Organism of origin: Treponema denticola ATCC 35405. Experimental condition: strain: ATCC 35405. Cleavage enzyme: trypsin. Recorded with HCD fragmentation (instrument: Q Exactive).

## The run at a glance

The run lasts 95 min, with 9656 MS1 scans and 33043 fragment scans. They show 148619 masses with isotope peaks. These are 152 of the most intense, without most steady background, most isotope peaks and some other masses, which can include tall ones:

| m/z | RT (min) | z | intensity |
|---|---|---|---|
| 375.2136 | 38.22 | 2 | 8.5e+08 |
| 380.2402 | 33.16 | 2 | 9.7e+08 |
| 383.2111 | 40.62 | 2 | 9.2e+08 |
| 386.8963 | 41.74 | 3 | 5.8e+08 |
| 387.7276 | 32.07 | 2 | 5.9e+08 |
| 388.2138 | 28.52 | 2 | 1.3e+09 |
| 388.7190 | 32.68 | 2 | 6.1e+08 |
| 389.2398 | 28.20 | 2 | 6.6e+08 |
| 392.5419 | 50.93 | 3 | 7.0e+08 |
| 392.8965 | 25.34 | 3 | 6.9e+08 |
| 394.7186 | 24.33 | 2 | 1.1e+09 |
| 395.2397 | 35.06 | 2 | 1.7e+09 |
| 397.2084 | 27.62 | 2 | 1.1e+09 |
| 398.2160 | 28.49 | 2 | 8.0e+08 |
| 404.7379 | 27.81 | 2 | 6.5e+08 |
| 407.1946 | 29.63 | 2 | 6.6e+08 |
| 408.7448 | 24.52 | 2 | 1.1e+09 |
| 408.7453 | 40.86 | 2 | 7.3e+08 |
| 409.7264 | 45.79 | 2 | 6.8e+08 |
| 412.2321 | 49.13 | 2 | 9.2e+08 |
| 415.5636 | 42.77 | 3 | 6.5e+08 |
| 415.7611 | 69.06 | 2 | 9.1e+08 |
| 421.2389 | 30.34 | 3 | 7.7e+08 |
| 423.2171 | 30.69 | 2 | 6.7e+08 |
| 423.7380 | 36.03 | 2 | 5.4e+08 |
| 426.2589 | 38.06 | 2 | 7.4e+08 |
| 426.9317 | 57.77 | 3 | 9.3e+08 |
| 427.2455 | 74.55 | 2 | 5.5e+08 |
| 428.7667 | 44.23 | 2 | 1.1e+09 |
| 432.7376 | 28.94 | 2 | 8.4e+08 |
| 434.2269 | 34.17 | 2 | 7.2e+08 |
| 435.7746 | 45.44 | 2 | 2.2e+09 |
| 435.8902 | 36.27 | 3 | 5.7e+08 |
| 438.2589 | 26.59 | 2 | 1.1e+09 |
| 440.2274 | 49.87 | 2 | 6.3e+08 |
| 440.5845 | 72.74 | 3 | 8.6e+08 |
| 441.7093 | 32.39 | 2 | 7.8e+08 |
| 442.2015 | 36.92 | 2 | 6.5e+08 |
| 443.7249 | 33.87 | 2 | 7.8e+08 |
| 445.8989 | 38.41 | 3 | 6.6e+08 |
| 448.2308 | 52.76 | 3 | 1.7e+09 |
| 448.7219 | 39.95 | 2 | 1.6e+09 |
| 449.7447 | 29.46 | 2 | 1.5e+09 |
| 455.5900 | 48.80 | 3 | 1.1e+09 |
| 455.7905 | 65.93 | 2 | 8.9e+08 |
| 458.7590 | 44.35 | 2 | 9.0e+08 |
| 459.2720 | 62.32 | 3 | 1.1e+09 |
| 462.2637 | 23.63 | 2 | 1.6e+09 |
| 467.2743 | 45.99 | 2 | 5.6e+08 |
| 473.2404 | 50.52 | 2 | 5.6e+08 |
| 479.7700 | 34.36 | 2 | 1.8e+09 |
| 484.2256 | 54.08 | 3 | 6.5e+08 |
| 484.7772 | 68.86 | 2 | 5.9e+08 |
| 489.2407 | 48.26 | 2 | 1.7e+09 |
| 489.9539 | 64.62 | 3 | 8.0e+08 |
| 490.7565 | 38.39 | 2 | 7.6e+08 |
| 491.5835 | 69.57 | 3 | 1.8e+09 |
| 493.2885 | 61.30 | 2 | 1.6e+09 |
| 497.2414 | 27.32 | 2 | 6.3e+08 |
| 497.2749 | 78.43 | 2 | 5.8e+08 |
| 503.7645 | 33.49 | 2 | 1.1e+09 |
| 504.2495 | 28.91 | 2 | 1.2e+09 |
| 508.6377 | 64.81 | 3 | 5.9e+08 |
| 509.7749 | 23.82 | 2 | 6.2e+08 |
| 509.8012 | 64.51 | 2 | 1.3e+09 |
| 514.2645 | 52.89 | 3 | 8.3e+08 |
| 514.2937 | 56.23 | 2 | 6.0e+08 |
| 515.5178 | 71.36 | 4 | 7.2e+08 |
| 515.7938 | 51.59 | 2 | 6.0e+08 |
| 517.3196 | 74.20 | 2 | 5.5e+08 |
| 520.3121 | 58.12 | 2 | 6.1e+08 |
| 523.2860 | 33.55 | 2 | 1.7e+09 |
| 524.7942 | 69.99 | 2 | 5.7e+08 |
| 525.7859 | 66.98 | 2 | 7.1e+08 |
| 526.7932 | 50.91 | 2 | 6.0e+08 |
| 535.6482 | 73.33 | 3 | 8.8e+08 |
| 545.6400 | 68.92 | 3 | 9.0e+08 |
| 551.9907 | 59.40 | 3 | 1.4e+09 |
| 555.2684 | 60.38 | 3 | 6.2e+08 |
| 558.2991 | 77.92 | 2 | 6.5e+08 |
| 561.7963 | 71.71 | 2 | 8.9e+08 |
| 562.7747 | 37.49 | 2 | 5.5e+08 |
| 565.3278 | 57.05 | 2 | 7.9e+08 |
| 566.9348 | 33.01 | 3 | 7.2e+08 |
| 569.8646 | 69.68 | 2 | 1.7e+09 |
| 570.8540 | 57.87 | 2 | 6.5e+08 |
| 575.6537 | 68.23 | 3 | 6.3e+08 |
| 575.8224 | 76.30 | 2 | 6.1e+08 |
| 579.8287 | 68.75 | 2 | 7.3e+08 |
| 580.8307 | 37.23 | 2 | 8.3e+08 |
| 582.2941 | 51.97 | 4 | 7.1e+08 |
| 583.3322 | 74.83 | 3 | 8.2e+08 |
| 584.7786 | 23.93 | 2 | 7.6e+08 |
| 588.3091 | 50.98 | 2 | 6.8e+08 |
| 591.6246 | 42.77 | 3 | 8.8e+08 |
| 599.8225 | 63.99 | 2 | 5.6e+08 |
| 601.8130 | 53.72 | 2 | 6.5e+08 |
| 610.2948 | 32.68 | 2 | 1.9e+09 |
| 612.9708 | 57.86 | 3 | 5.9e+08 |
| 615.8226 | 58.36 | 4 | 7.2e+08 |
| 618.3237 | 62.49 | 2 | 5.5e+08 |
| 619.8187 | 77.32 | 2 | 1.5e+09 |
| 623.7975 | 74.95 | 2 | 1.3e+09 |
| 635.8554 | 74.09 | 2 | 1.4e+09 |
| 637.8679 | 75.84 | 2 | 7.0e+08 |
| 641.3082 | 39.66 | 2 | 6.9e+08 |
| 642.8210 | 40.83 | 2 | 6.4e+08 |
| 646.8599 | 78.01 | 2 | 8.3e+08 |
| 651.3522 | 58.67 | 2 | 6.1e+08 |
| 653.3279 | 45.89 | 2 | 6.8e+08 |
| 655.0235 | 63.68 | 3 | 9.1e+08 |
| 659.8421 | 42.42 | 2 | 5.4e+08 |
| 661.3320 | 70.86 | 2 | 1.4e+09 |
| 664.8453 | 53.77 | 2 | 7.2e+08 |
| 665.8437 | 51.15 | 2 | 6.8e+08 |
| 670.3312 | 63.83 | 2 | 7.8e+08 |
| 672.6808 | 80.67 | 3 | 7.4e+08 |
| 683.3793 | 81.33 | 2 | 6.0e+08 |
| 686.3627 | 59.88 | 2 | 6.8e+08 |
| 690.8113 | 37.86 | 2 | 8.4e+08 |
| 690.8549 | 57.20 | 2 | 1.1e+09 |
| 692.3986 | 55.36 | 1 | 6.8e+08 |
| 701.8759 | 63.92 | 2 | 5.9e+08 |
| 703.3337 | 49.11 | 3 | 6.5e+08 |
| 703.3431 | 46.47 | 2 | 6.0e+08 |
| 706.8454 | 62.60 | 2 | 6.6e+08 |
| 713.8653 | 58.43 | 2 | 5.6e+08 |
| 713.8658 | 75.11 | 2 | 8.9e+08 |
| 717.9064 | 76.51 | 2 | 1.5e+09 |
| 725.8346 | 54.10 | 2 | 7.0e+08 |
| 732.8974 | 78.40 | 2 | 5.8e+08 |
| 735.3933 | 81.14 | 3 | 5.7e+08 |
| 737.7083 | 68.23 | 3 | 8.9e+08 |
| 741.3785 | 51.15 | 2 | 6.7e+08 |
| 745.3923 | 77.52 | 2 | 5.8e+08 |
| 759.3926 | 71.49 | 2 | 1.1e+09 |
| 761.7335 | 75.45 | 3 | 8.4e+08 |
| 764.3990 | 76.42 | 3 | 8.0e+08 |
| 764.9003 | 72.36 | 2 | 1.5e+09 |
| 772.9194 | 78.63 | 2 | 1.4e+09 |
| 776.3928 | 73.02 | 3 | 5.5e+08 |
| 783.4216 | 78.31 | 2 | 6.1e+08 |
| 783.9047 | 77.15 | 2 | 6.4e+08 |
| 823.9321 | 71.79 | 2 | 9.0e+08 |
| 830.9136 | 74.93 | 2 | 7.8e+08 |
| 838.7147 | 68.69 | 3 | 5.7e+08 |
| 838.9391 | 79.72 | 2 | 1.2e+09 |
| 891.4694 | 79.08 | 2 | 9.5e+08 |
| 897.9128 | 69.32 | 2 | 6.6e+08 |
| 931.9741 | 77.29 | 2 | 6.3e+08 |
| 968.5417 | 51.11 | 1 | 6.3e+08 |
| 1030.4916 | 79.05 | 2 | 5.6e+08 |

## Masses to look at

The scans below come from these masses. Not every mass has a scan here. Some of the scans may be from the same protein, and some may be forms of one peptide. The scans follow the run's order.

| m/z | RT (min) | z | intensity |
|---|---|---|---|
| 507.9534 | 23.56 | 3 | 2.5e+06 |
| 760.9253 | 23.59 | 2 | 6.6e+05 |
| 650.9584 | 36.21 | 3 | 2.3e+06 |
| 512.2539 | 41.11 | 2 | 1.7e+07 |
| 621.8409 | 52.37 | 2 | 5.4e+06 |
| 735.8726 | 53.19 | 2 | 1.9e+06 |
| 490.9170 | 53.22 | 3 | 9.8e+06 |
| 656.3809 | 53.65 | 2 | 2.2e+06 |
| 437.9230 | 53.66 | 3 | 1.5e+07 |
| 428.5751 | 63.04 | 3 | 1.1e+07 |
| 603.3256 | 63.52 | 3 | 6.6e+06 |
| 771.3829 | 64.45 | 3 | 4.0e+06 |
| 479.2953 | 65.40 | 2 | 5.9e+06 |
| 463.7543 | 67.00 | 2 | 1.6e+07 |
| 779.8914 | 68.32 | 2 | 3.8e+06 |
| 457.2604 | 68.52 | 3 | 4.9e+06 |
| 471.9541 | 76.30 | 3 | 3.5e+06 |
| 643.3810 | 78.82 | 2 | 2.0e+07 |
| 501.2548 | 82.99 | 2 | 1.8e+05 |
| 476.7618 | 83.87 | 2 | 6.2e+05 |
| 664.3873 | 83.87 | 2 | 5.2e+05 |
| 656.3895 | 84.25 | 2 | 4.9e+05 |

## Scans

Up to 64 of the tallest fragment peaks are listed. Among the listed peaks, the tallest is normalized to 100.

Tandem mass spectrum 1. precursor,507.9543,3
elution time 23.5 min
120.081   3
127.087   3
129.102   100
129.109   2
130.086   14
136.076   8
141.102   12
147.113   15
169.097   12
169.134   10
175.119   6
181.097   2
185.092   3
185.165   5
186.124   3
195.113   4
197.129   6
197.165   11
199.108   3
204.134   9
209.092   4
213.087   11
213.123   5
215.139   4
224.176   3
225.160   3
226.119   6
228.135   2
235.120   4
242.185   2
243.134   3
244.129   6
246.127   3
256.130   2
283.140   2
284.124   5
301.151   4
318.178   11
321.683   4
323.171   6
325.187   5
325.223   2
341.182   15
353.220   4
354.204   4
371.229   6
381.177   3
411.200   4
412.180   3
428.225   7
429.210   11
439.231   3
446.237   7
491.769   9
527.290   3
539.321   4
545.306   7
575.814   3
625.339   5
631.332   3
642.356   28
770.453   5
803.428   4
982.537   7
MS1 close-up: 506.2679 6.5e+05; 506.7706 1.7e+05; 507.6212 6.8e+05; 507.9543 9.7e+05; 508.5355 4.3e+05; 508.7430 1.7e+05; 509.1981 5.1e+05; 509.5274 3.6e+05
Ion assignments: [(147.11, "y1"), (204.13, "y2"), (318.18, "y3"), (446.24, "y4"), (545.31, "y5"), (642.36, "y6"), (321.68, "y6^2"), (770.45, "y7"), (982.54, "y9"), (491.77, "y9^2"), (527.29, "y10^2"), (575.81, "y11^2"), (242.19, "b2"), (371.23, "b3"), (539.32, "b5"), (129.10, "y1-18"), (130.09, "y1-17"), (186.12, "y2-18"), (301.15, "y3-17"), (428.23, "y4-18"), (429.21, "y4-17"), (631.33, "y12-18^2"), (224.18, "b2-18"), (225.16, "b2-17"), (353.22, "b3-18"), (354.20, "b3-17"), (284.12, "internal-APD"), (325.19, "internal-PVQ"), (325.22, "internal-KPV"), (341.18, "internal-PDK"), (381.18, "internal-PAPD"), (439.23, "internal-PVQN")]
Sequence: KIEPAPDKPVQNGK at M+1 (99%)

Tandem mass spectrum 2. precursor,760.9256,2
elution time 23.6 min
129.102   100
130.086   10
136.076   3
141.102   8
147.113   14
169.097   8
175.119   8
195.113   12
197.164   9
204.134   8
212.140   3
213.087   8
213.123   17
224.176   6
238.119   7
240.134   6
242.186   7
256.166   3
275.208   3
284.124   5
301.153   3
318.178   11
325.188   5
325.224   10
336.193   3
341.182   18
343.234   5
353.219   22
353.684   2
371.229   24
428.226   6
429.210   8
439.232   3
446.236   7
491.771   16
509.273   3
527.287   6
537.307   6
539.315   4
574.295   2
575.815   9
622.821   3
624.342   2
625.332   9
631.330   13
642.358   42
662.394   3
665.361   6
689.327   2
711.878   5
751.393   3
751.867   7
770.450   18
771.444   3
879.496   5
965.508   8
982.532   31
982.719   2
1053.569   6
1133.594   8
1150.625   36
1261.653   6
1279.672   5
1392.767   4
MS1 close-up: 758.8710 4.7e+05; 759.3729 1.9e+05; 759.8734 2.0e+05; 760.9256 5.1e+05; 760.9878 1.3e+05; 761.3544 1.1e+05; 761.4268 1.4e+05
Ion assignments: [(147.11, "y1"), (204.13, "y2"), (318.18, "y3"), (446.24, "y4"), (642.36, "y6"), (770.45, "y7"), (982.53, "y9"), (491.77, "y9^2"), (1053.57, "y10"), (527.29, "y10^2"), (1150.63, "y11"), (575.82, "y11^2"), (1279.67, "y12"), (242.19, "b2"), (371.23, "b3"), (539.32, "b5"), (751.39, "b7"), (879.50, "b8"), (129.10, "y1-18"), (130.09, "y1-17"), (301.15, "y3-17"), (428.23, "y4-18"), (429.21, "y4-17"), (625.33, "y6-17"), (965.51, "y9-17"), (1133.59, "y11-17"), (1261.65, "y12-18"), (631.33, "y12-18^2"), (224.18, "b2-18"), (353.22, "b3-18"), (343.23, "a3"), (141.10, "internal-PA-28"), (169.10, "internal-PA"), (213.09, "internal-PD"), (284.12, "internal-APD"), (325.19, "internal-PVQ"), (325.22, "internal-KPV"), (341.18, "internal-PDK"), (439.23, "internal-PVQN"), (509.27, "internal-PAPDK"), (537.31, "internal-PDKPV"), (665.36, "internal-PDKPVQ")]
Sequence: KIEPAPDKPVQNGK (99%)

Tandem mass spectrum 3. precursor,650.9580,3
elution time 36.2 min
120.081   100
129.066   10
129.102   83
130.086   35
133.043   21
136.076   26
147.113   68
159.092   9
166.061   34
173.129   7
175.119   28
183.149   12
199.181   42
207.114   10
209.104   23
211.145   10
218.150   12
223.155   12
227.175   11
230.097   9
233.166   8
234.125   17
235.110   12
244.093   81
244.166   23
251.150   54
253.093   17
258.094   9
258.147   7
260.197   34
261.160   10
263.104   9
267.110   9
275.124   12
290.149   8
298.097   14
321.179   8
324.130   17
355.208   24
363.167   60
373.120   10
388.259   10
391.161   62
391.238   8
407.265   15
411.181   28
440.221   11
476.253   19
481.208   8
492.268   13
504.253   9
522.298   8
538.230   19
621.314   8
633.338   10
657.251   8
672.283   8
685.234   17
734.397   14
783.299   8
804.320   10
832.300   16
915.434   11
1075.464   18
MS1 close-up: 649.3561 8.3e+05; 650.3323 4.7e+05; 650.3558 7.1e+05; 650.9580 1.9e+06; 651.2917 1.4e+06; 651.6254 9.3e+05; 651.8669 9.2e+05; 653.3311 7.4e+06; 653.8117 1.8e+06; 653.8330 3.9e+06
Ion assignments: [(147.11, "y1"), (218.15, "y2"), (355.21, "y3"), (492.27, "y4"), (621.31, "y5"), (734.40, "y6"), (251.15, "b2"), (411.18, "b3"), (783.30, "b6"), (129.10, "y1-18"), (130.09, "y1-17"), (223.16, "a2"), (373.12, "internal-PC[Carbamidomethyl]D"), (120.08, "F immonium"), (133.04, "C(cam) immonium")]
Sequence: IHC[Carbamidomethyl]PC[Carbamidomethyl]DASFEIEHHAK (99%)

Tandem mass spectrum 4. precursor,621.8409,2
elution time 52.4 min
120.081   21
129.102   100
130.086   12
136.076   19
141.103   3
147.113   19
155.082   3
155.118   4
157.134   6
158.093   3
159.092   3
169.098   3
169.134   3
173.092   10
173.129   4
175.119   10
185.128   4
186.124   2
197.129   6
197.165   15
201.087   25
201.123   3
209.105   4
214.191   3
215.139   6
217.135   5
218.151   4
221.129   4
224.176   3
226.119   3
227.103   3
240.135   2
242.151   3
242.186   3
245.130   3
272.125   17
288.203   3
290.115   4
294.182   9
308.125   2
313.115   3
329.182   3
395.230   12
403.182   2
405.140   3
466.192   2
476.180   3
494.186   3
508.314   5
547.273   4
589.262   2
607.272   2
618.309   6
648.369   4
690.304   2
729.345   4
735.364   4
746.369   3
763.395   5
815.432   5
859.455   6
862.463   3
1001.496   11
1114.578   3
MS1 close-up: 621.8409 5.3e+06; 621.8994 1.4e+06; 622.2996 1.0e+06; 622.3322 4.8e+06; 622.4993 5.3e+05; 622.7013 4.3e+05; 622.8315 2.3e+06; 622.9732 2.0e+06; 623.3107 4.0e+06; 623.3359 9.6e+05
Ion assignments: [(147.11, "y1"), (294.18, "y2"), (395.23, "y3"), (508.31, "y4"), (815.43, "y7"), (1001.50, "y9"), (1114.58, "y10"), (242.19, "b2"), (735.36, "b7"), (129.10, "y1-18"), (130.09, "y1-17"), (224.18, "b2-18"), (214.19, "a2"), (290.12, "internal-GSY-18"), (308.13, "internal-GSY"), (120.08, "F immonium"), (136.08, "Y immonium")]
Sequence: KIADGSYLTFK (99%)

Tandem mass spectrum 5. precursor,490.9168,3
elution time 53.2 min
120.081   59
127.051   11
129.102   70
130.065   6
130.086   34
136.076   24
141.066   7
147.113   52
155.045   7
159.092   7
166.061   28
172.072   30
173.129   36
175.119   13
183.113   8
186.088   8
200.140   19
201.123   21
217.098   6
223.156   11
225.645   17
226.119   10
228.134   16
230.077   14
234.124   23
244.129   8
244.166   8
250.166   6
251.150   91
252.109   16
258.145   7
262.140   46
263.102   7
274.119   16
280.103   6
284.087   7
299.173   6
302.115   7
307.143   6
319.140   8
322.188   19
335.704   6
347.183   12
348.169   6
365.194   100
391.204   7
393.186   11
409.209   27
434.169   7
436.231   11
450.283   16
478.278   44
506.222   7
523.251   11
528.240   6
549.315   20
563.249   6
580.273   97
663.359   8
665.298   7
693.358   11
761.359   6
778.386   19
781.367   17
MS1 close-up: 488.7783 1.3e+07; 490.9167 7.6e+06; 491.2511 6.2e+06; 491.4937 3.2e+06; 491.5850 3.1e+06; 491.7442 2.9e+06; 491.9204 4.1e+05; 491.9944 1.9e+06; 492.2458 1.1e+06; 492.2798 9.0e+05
Ion assignments: [(147.11, "y1"), (262.14, "y2"), (409.21, "y3"), (523.25, "y4"), (580.27, "y5"), (693.36, "y6"), (347.18, "y6^2"), (251.15, "b2"), (365.19, "b3"), (478.28, "b4"), (549.32, "b5"), (663.36, "b6"), (778.39, "b7"), (129.10, "y1-18"), (130.09, "y1-17"), (244.13, "y2-18"), (506.22, "y4-17"), (563.25, "y5-17"), (348.17, "b3-17"), (761.36, "b7-17"), (223.16, "a2"), (450.28, "a4"), (172.07, "internal-GN"), (186.09, "internal-AN"), (200.14, "internal-NI-28"), (228.13, "internal-NI"), (230.08, "internal-ND"), (252.11, "internal-HN"), (263.10, "internal-FD"), (299.17, "internal-NIA"), (319.14, "internal-GNF"), (434.17, "internal-GNFD"), (436.23, "internal-HNIA"), (120.08, "F immonium")]
Sequence: IHNIANDIGNFDK (99%)

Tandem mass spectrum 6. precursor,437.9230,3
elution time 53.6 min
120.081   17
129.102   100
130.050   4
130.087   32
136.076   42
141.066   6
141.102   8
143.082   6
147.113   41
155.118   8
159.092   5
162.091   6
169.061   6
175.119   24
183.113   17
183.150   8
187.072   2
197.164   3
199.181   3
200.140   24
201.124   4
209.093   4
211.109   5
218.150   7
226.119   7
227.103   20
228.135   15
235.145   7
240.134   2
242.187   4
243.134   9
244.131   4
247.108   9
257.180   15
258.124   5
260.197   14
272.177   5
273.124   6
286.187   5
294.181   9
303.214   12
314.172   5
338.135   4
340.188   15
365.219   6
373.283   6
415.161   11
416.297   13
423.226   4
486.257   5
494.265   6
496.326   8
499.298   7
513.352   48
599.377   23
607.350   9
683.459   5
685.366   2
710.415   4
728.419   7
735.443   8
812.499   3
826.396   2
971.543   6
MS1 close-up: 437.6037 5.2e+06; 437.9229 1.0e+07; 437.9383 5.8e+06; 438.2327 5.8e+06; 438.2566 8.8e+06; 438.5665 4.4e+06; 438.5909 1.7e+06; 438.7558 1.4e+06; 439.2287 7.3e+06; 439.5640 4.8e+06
Ion assignments: [(147.11, "y1"), (260.20, "y2"), (373.28, "y3"), (599.38, "y5"), (728.42, "y6"), (971.54, "y8"), (228.14, "b2"), (129.10, "y1-18"), (130.09, "y1-17"), (242.19, "y2-18"), (710.42, "y6-18"), (211.11, "b2-17"), (200.14, "a2"), (340.19, "internal-PEI"), (486.26, "internal-LDKE")]
Sequence: INLDKEPEILK (99%)

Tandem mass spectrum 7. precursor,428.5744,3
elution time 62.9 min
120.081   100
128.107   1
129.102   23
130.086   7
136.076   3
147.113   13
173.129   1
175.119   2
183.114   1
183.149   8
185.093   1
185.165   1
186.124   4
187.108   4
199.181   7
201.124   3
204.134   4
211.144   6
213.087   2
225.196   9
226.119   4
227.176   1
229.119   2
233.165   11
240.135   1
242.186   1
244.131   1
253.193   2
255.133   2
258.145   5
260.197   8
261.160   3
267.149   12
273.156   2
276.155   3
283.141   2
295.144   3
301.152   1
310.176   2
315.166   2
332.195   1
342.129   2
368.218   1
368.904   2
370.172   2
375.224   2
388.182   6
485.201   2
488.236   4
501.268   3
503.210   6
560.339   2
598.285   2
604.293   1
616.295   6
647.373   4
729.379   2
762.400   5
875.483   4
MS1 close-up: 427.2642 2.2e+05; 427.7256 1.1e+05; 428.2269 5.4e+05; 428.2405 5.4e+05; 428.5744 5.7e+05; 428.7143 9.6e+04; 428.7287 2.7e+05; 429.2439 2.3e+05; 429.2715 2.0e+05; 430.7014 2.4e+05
Ion assignments: [(147.11, "y1"), (260.20, "y2"), (375.22, "y3"), (560.34, "y5"), (647.37, "y6"), (762.40, "y7"), (875.48, "y8"), (295.14, "b2"), (129.10, "y1-18"), (130.09, "y1-17"), (242.19, "y2-18"), (267.15, "a2"), (186.12, "internal-GK"), (199.18, "internal-IL-28"), (201.12, "internal-LD-28"), (227.18, "internal-IL"), (229.12, "internal-LD"), (233.17, "internal-FI-28"), (244.13, "internal-KD"), (261.16, "internal-FI"), (273.16, "internal-SGK"), (301.15, "internal-GKD"), (388.18, "internal-DSGK"), (120.08, "F immonium")]
Sequence: FFILDSGKDIK at M+1 (99%)

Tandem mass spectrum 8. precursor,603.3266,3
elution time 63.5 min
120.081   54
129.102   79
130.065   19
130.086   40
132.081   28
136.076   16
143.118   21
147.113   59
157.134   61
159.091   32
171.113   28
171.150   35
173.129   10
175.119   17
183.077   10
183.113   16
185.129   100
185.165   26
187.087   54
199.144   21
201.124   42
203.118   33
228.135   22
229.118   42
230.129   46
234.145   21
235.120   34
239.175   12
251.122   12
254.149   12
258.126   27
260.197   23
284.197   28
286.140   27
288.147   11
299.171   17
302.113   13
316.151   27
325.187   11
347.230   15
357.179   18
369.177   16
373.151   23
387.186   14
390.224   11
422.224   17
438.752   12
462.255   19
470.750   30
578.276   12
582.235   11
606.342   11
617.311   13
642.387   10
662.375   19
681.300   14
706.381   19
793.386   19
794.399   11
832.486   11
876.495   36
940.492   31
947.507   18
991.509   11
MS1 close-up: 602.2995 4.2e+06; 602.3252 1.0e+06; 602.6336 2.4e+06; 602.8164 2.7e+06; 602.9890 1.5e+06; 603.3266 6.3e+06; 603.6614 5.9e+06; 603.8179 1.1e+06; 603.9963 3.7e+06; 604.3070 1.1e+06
Ion assignments: [(147.11, "y1"), (260.20, "y2"), (706.38, "y6"), (422.22, "y7^2"), (940.49, "y8"), (470.75, "y8^2"), (185.13, "b2"), (284.20, "b3"), (129.10, "y1-18"), (130.09, "y1-17"), (390.22, "y7-64^2"), (876.50, "y8-64"), (438.75, "y8-64^2"), (157.13, "a2"), (286.14, "internal-GLD"), (357.18, "internal-VEAG"), (582.24, "internal-PHAM[Oxidation]E"), (681.30, "internal-PHAM[Oxidation]EV")]
Sequence: LAVVEAGLDPHAM[Oxidation]EVLK (90%)

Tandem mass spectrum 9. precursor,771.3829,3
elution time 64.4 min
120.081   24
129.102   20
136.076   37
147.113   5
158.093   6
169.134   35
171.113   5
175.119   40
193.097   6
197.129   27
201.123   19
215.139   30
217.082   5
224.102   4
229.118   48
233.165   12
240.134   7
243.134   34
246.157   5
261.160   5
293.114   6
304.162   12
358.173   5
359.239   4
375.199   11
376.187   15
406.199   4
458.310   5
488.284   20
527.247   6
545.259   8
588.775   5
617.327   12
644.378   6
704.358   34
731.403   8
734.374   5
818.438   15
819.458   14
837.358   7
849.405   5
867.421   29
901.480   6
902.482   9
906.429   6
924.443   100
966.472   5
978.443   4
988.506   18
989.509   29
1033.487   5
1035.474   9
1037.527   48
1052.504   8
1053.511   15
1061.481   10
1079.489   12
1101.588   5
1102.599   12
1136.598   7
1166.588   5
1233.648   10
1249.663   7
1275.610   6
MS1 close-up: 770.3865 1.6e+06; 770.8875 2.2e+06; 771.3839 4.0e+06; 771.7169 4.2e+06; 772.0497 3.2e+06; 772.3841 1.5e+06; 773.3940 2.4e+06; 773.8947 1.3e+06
Ion assignments: [(175.12, "y1"), (304.16, "y2"), (375.20, "y3"), (488.28, "y4"), (617.33, "y5"), (704.36, "y6"), (867.42, "y7"), (924.44, "y8"), (1037.53, "y9"), (1136.60, "y10"), (1233.65, "y11"), (243.13, "b2"), (406.20, "b3"), (734.37, "b6"), (849.41, "b7"), (978.44, "b8"), (1079.49, "b9"), (588.78, "b10^2"), (1275.61, "b11"), (158.09, "y1-17"), (358.17, "y3-17"), (906.43, "y8-18"), (1061.48, "b9-18"), (215.14, "a2"), (169.13, "internal-PV-28"), (171.11, "internal-IG"), (197.13, "internal-PV"), (217.08, "internal-SE"), (293.11, "internal-EY"), (136.08, "Y immonium")]
Sequence: IEYEKADETPVIGYSELAER (99%)
Likely interfering peptide: VEFLSM[Oxidation]SSGEVLAR (2+), giving b2 229.12, y2 246.16, y3 359.24, b3 376.19, y4 458.31, y7 731.40, y8 818.44, y10 1052.50

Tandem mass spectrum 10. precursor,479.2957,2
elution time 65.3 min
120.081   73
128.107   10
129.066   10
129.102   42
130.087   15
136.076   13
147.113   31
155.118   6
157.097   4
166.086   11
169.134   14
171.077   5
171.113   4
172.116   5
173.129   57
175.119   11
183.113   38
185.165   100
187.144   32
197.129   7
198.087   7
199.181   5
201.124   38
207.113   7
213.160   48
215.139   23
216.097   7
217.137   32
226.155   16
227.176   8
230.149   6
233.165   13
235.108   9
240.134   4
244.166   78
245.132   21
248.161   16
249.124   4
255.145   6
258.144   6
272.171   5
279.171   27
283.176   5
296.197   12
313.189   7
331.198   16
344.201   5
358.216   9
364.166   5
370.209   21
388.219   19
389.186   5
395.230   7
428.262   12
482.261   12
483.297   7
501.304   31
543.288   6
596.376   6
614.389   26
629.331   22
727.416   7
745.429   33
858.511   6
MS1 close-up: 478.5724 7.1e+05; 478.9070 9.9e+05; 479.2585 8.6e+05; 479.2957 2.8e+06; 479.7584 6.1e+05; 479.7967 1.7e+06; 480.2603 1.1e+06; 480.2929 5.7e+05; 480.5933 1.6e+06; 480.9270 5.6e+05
Ion assignments: [(147.11, "y1"), (244.17, "y2"), (331.20, "y3"), (388.22, "y4"), (501.30, "y5"), (614.39, "y6"), (745.43, "y7"), (858.51, "y8"), (213.16, "b2"), (344.20, "b3"), (129.10, "y1-18"), (130.09, "y1-17"), (226.16, "y2-18"), (313.19, "y3-18"), (370.21, "y4-18"), (483.30, "y5-18"), (596.38, "y6-18"), (727.42, "y7-18"), (185.17, "a2"), (240.13, "internal-LGS-18"), (258.14, "internal-LGS"), (358.22, "internal-LML")]
Sequence: VLMLLGSPK (99%)

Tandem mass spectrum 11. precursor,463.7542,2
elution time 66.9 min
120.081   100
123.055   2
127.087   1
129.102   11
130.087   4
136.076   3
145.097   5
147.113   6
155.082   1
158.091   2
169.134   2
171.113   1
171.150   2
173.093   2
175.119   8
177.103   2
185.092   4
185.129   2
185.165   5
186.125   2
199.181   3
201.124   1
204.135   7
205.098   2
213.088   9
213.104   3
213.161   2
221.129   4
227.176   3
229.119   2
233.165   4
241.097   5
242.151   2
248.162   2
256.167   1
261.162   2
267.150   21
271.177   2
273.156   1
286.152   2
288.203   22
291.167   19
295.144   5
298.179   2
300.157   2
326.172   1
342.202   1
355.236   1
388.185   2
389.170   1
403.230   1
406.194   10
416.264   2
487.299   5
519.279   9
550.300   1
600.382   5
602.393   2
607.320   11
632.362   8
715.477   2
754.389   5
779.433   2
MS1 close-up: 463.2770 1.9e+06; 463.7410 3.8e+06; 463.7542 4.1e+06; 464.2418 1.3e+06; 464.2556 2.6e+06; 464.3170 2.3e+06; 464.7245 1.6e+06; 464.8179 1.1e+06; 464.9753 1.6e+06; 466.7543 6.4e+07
Ion assignments: [(147.11, "y1"), (204.14, "y2"), (291.17, "y3"), (406.19, "y4"), (519.28, "y5"), (632.36, "y6"), (779.43, "y7"), (295.14, "b2"), (129.10, "y1-18"), (130.09, "y1-17"), (186.13, "y2-18"), (273.16, "y3-18"), (388.19, "y4-18"), (389.17, "y4-17"), (267.15, "a2"), (199.18, "internal-IL-28"), (201.12, "internal-LD-28"), (227.18, "internal-IL"), (229.12, "internal-LD"), (233.17, "internal-FI-28"), (261.16, "internal-FI"), (342.20, "internal-ILD"), (120.08, "F immonium")]
Sequence: FFILDSGK (99%)
Likely interfering peptide: ATFGFDLR (2+), giving b2 173.09, y1 175.12, y2 288.20, y3 403.23, y4 550.30, y5 607.32, y6 754.39

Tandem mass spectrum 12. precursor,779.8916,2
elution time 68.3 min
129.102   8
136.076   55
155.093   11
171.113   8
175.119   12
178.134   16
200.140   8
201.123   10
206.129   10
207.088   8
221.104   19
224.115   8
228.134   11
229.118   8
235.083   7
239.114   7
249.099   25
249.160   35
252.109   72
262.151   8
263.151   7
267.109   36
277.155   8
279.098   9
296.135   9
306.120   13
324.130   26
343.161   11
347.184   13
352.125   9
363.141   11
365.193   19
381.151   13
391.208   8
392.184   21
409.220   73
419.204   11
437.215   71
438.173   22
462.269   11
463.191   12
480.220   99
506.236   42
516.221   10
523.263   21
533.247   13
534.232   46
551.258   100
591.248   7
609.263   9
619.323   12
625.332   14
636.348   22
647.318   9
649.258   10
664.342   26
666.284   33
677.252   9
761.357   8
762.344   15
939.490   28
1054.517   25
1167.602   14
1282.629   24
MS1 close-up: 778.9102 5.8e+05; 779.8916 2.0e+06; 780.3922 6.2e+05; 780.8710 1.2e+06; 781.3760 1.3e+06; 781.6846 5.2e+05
Ion assignments: [(175.12, "y1"), (262.15, "y2"), (462.27, "y4"), (625.33, "y5"), (939.49, "y8"), (1054.52, "y9"), (1167.60, "y10"), (1282.63, "y11"), (277.16, "b2"), (392.18, "b3"), (249.16, "a2"), (136.08, "Y immonium")]
Sequence: IYDLDSNLYTVSR (99%)

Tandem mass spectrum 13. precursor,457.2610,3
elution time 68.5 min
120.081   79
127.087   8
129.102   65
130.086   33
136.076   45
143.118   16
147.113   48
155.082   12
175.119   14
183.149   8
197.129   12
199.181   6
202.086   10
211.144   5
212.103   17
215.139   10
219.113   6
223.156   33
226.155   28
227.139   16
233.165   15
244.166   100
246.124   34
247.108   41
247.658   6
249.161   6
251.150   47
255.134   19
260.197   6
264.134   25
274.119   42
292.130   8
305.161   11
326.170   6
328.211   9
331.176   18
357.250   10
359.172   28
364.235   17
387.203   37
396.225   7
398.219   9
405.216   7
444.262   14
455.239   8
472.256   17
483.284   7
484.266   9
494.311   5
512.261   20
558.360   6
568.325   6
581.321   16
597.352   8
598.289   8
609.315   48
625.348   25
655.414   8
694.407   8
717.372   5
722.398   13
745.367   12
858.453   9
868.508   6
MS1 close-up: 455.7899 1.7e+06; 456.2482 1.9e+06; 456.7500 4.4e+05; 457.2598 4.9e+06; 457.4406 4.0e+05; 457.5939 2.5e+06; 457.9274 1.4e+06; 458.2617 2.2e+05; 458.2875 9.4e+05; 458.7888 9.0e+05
Ion assignments: [(147.11, "y1"), (244.17, "y2"), (357.25, "y3"), (494.31, "y4"), (247.66, "y4^2"), (868.51, "y8"), (483.28, "y9^2"), (292.13, "b2"), (405.22, "b3"), (129.10, "y1-18"), (130.09, "y1-17"), (226.16, "y2-18"), (227.14, "y2-17"), (274.12, "b2-18"), (387.20, "b3-18"), (745.37, "b7-18"), (858.45, "b8-18"), (264.13, "a2"), (127.09, "internal-PG-28"), (155.08, "internal-PG"), (183.15, "internal-LP-28"), (211.14, "internal-LP"), (212.10, "internal-PGG"), (223.16, "internal-IH-28"), (251.15, "internal-IH"), (359.17, "internal-PGGF"), (364.24, "internal-IHI"), (398.22, "internal-FIH"), (455.24, "internal-GFIH"), (472.26, "internal-PGGFI"), (609.32, "internal-PGGFIH"), (120.08, "F immonium"), (136.08, "Y immonium")]
Sequence: QYLPGGFIHIPK (99%)

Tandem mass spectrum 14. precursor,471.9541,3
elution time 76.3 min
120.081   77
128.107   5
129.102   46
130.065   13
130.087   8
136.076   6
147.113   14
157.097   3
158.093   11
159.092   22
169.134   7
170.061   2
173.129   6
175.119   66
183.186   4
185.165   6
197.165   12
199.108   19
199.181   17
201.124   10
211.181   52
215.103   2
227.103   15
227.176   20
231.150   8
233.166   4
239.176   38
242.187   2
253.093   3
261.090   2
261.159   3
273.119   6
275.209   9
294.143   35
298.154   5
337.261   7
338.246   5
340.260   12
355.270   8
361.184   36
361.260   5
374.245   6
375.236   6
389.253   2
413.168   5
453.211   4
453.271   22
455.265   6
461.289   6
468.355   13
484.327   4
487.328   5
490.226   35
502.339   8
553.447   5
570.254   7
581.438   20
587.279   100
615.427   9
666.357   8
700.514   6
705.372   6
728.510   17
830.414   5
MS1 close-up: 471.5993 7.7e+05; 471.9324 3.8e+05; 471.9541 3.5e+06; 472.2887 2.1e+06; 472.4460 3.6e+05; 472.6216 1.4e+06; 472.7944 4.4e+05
Ion assignments: [(175.12, "y1"), (361.18, "y3"), (490.23, "y4"), (587.28, "y5"), (294.14, "y5^2"), (242.19, "b2"), (355.27, "b3"), (468.36, "b4"), (581.44, "b5"), (728.51, "b6"), (158.09, "y1-17"), (273.12, "y2-17"), (570.25, "y5-17"), (337.26, "b3-18"), (338.25, "b3-17"), (169.13, "b3-18^2"), (553.45, "a5"), (700.51, "a6"), (199.11, "internal-PE-28"), (199.18, "internal-LI-28"), (227.10, "internal-PE"), (227.18, "internal-LI"), (233.17, "internal-LF-28"), (261.16, "internal-LF"), (340.26, "internal-LIL"), (374.25, "internal-LLF"), (413.17, "internal-PEAD"), (487.33, "internal-ILLF"), (120.08, "F immonium")]
Sequence: KLILLFVPEADR (99%)

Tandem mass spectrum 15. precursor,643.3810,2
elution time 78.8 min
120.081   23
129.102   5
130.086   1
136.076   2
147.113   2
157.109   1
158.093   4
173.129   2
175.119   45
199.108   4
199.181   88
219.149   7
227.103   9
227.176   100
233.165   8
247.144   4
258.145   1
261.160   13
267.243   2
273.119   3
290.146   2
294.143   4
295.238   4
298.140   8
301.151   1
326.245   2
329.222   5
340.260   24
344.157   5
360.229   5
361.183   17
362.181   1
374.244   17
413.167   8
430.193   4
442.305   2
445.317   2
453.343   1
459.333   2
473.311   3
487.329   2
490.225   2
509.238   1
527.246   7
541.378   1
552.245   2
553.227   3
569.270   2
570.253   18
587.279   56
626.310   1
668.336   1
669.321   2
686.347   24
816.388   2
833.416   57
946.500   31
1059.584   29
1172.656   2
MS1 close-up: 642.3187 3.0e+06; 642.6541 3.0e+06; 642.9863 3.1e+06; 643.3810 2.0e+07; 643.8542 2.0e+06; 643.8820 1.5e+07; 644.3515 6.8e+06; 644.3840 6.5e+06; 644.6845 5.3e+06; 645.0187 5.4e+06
Against scan 14, this peptide measures about 128.09 Da lighter. Shared peaks include scan 14's y1, y3, y4, y5 and y5^2. Shifted by that mass: that scan's b3 to 227.18 (b2 here), b4 to 340.26 (b3 here), b5 to 453.34 (b4 here).
Ion assignments: [(175.12, "y1"), (290.15, "y2"), (361.18, "y3"), (490.23, "y4"), (587.28, "y5"), (294.14, "y5^2"), (686.35, "y6"), (833.42, "y7"), (946.50, "y8"), (1059.58, "y9"), (227.18, "b2"), (340.26, "b3"), (453.34, "b4"), (157.11, "y1-18"), (158.09, "y1-17"), (273.12, "y2-17"), (344.16, "y3-17"), (569.27, "y5-18"), (570.25, "y5-17"), (668.34, "y6-18"), (669.32, "y6-17"), (816.39, "y7-17"), (199.18, "a2"), (199.11, "internal-PE-28"), (219.15, "internal-FV-28"), (227.10, "internal-PE"), (233.17, "internal-LF-28"), (247.14, "internal-FV"), (261.16, "internal-LF"), (298.14, "internal-PEA"), (360.23, "internal-LFV"), (374.24, "internal-LLF"), (413.17, "internal-PEAD"), (473.31, "internal-LLFV"), (487.33, "internal-ILLF"), (120.08, "F immonium")]
Sequence: LILLFVPEADR (99%)

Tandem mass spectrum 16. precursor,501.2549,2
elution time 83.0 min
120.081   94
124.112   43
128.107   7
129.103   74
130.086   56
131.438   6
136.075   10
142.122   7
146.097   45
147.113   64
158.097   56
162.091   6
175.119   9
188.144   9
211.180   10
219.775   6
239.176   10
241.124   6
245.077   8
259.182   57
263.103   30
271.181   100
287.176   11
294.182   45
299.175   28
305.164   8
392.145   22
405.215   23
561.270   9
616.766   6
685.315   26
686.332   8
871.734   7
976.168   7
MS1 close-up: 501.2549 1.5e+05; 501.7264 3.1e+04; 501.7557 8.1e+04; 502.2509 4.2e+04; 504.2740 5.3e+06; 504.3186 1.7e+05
Ion assignments: none
Sequence: unassigned

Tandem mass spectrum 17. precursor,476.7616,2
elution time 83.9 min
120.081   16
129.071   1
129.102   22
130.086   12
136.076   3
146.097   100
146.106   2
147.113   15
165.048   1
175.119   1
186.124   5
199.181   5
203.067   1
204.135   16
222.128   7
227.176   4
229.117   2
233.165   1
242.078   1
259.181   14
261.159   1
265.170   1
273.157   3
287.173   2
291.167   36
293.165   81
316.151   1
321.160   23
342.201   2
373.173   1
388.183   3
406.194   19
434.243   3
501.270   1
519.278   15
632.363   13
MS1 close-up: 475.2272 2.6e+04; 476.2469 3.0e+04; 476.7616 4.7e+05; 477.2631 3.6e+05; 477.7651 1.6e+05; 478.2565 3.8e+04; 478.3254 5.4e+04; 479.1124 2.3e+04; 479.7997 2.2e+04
Relative to scan 11, this peptide measures about 26.01 Da heavier. The peaks in common include that scan's y1, y2, y3, y4, y5 and y6. Shifted by that mass: that scan's b2 to 321.16.
Ion assignments: [(147.11, "y1"), (204.14, "y2"), (291.17, "y3"), (406.19, "y4"), (519.28, "y5"), (632.36, "y6"), (321.16, "b2"), (434.24, "b3"), (129.10, "y1-18"), (130.09, "y1-17"), (186.12, "y2-18"), (273.16, "y3-18"), (388.18, "y4-18"), (501.27, "y5-18"), (146.10, "a1"), (293.17, "a2"), (199.18, "internal-IL-28"), (203.07, "internal-DS"), (227.18, "internal-IL"), (229.12, "internal-LD"), (233.17, "internal-FI-28"), (261.16, "internal-FI"), (316.15, "internal-LDS"), (342.20, "internal-ILD"), (373.17, "internal-LDSG"), (120.08, "F immonium")]
Sequence: [Delta:H(2)C(2)]-FFILDSGK (85%) or other (15%)

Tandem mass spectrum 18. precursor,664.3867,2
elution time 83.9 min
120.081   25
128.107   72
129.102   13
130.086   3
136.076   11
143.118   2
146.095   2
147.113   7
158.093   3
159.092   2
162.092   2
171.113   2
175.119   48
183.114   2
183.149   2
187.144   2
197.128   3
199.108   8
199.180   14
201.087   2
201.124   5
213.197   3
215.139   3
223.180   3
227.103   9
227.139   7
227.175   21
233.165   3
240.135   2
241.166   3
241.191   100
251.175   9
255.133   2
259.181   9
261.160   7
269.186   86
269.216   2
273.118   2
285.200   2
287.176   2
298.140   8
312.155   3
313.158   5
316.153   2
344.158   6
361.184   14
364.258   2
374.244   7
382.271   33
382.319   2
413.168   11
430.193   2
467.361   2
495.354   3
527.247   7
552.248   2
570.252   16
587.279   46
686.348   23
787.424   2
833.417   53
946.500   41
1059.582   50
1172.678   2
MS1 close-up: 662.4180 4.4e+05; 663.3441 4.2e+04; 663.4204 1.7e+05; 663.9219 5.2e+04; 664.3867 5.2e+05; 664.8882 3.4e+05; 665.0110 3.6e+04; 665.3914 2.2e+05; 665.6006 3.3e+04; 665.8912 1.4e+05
Against scan 15, this peptide measures about 42.01 Da heavier. Recurring here: scan 15's y1, y3, y5, y6, y7, y8 and y9. Moved by the same mass: that scan's b2 to 269.19, b3 to 382.27, b4 to 495.35.
Ion assignments: [(175.12, "y1"), (361.18, "y3"), (587.28, "y5"), (686.35, "y6"), (833.42, "y7"), (946.50, "y8"), (1059.58, "y9"), (1172.68, "y10"), (269.19, "b2"), (382.27, "b3"), (495.35, "b4"), (158.09, "y1-17"), (273.12, "y2-17"), (344.16, "y3-17"), (570.25, "y5-17"), (251.18, "b2-18"), (364.26, "b3-18"), (128.11, "a1"), (241.19, "a2"), (467.36, "a4"), (197.13, "internal-VP"), (199.11, "internal-PE-28"), (199.18, "internal-IL-28"), (201.09, "internal-EA"), (227.10, "internal-PE"), (227.18, "internal-IL"), (233.17, "internal-LF-28"), (261.16, "internal-LF"), (298.14, "internal-PEA"), (374.24, "internal-LLF"), (413.17, "internal-PEAD"), (120.08, "F immonium")]
Sequence: [Acetyl]-LILLFVPEADR (80%) or other (20%)

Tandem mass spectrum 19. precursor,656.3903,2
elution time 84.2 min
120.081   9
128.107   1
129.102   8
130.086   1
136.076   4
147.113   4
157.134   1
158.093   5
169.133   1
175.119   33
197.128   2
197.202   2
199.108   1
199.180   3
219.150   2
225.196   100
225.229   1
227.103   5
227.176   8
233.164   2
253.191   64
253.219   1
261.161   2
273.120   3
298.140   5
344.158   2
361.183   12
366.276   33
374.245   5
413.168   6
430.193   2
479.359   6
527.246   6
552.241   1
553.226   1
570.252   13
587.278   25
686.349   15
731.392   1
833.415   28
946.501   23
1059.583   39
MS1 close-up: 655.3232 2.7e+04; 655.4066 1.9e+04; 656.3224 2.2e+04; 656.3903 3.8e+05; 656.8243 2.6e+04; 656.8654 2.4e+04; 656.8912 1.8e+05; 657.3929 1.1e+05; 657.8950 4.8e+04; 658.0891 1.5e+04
Relative to scan 15, this peptide measures about 26.02 Da heavier. The peaks in common include that scan's y1, y3, y5, y6, y7, y8 and y9. Shifted by that mass: that scan's b2 to 253.19, b3 to 366.28, b4 to 479.36.
Ion assignments: [(175.12, "y1"), (361.18, "y3"), (587.28, "y5"), (686.35, "y6"), (833.42, "y7"), (946.50, "y8"), (1059.58, "y9"), (253.19, "b2"), (366.28, "b3"), (479.36, "b4"), (158.09, "y1-17"), (273.12, "y2-17"), (344.16, "y3-17"), (570.25, "y5-17"), (225.20, "a2"), (169.13, "internal-VP-28"), (197.13, "internal-VP"), (199.11, "internal-PE-28"), (199.18, "internal-IL-28"), (227.10, "internal-PE"), (227.18, "internal-IL"), (233.16, "internal-LF-28"), (261.16, "internal-LF"), (298.14, "internal-PEA"), (374.25, "internal-LLF"), (413.17, "internal-PEAD"), (120.08, "F immonium")]
Sequence: [Delta:H(2)C(2)]-LILLFVPEADR (80%) or other (20%)

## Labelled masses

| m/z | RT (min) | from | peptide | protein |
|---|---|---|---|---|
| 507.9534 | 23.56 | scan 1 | KIEPAPDKPVQNGK at M+1 | DUF2804 domain-containing protein (Q73JY8) |
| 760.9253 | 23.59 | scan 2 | KIEPAPDKPVQNGK | DUF2804 domain-containing protein (Q73JY8) |
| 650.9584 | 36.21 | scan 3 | IHC[Carbamidomethyl]PC[Carbamidomethyl]DASFEIEHHAK | CpXC domain-containing protein (Q73KN4) |
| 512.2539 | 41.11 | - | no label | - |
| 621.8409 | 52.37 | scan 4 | KIADGSYLTFK | CpXC domain-containing protein (Q73KN4) |
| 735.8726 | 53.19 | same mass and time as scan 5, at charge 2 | IHNIANDIGNFDK | Iron compound ABC transporter, periplasmic iron compound-binding protein, putative (Q73K66) |
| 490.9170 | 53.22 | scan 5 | IHNIANDIGNFDK | Iron compound ABC transporter, periplasmic iron compound-binding protein, putative (Q73K66) |
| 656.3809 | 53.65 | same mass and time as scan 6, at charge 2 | INLDKEPEILK | CpXC domain-containing protein (Q73KN4) |
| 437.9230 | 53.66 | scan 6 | INLDKEPEILK | CpXC domain-containing protein (Q73KN4) |
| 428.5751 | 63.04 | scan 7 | FFILDSGKDIK at M+1 | CpXC domain-containing protein (Q73KN4) |
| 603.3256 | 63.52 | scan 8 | LAVVEAGLDPHAM[Oxidation]EVLK | CpXC domain-containing protein (Q73KN4) |
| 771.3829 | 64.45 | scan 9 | IEYEKADETPVIGYSELAER | CpXC domain-containing protein (Q73KN4) |
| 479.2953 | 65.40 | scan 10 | VLMLLGSPK | Iron compound ABC transporter, periplasmic iron compound-binding protein, putative (Q73K66) |
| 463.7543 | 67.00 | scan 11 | FFILDSGK | CpXC domain-containing protein (Q73KN4) |
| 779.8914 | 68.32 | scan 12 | IYDLDSNLYTVSR | Iron compound ABC transporter, periplasmic iron compound-binding protein, putative (Q73K66) |
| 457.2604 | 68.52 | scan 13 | QYLPGGFIHIPK | DUF2804 domain-containing protein (Q73JY8) |
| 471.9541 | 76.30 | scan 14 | KLILLFVPEADR | CpXC domain-containing protein (Q73KN4) |
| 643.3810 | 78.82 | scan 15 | LILLFVPEADR | CpXC domain-containing protein (Q73KN4) |
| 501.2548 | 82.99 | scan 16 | no label | - |
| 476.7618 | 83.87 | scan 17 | [Delta:H(2)C(2)]-FFILDSGK | CpXC domain-containing protein (Q73KN4) |
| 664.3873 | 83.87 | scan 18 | [Acetyl]-LILLFVPEADR (uncertain) | CpXC domain-containing protein (Q73KN4), if the peptide is right |
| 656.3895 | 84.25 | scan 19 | [Delta:H(2)C(2)]-LILLFVPEADR (uncertain) | CpXC domain-containing protein (Q73KN4), if the peptide is right |

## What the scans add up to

- Scans 1, 2 and 13: 2 peptides of DUF2804 domain-containing protein (TDE_2551, Q73JY8). These scans cover residues 10-23 and 104-115 of its 356 residues.
- Scans 3, 4, 6, 7, 8, 9, 11, 14, 15 and 17: 9 peptides of CpXC domain-containing protein (TDE_2183, Q73KN4). These scans cover residues 3-40, 62-73 and 96-143 of its 218 residues. Scans 18 and 19 may belong here too.
- Scans 5, 10 and 12: 3 peptides of Iron compound ABC transporter, periplasmic iron compound-binding protein, putative (TDE_2356, Q73K66). These scans cover residues 182-190, 210-222 and 276-288 of its 309 residues.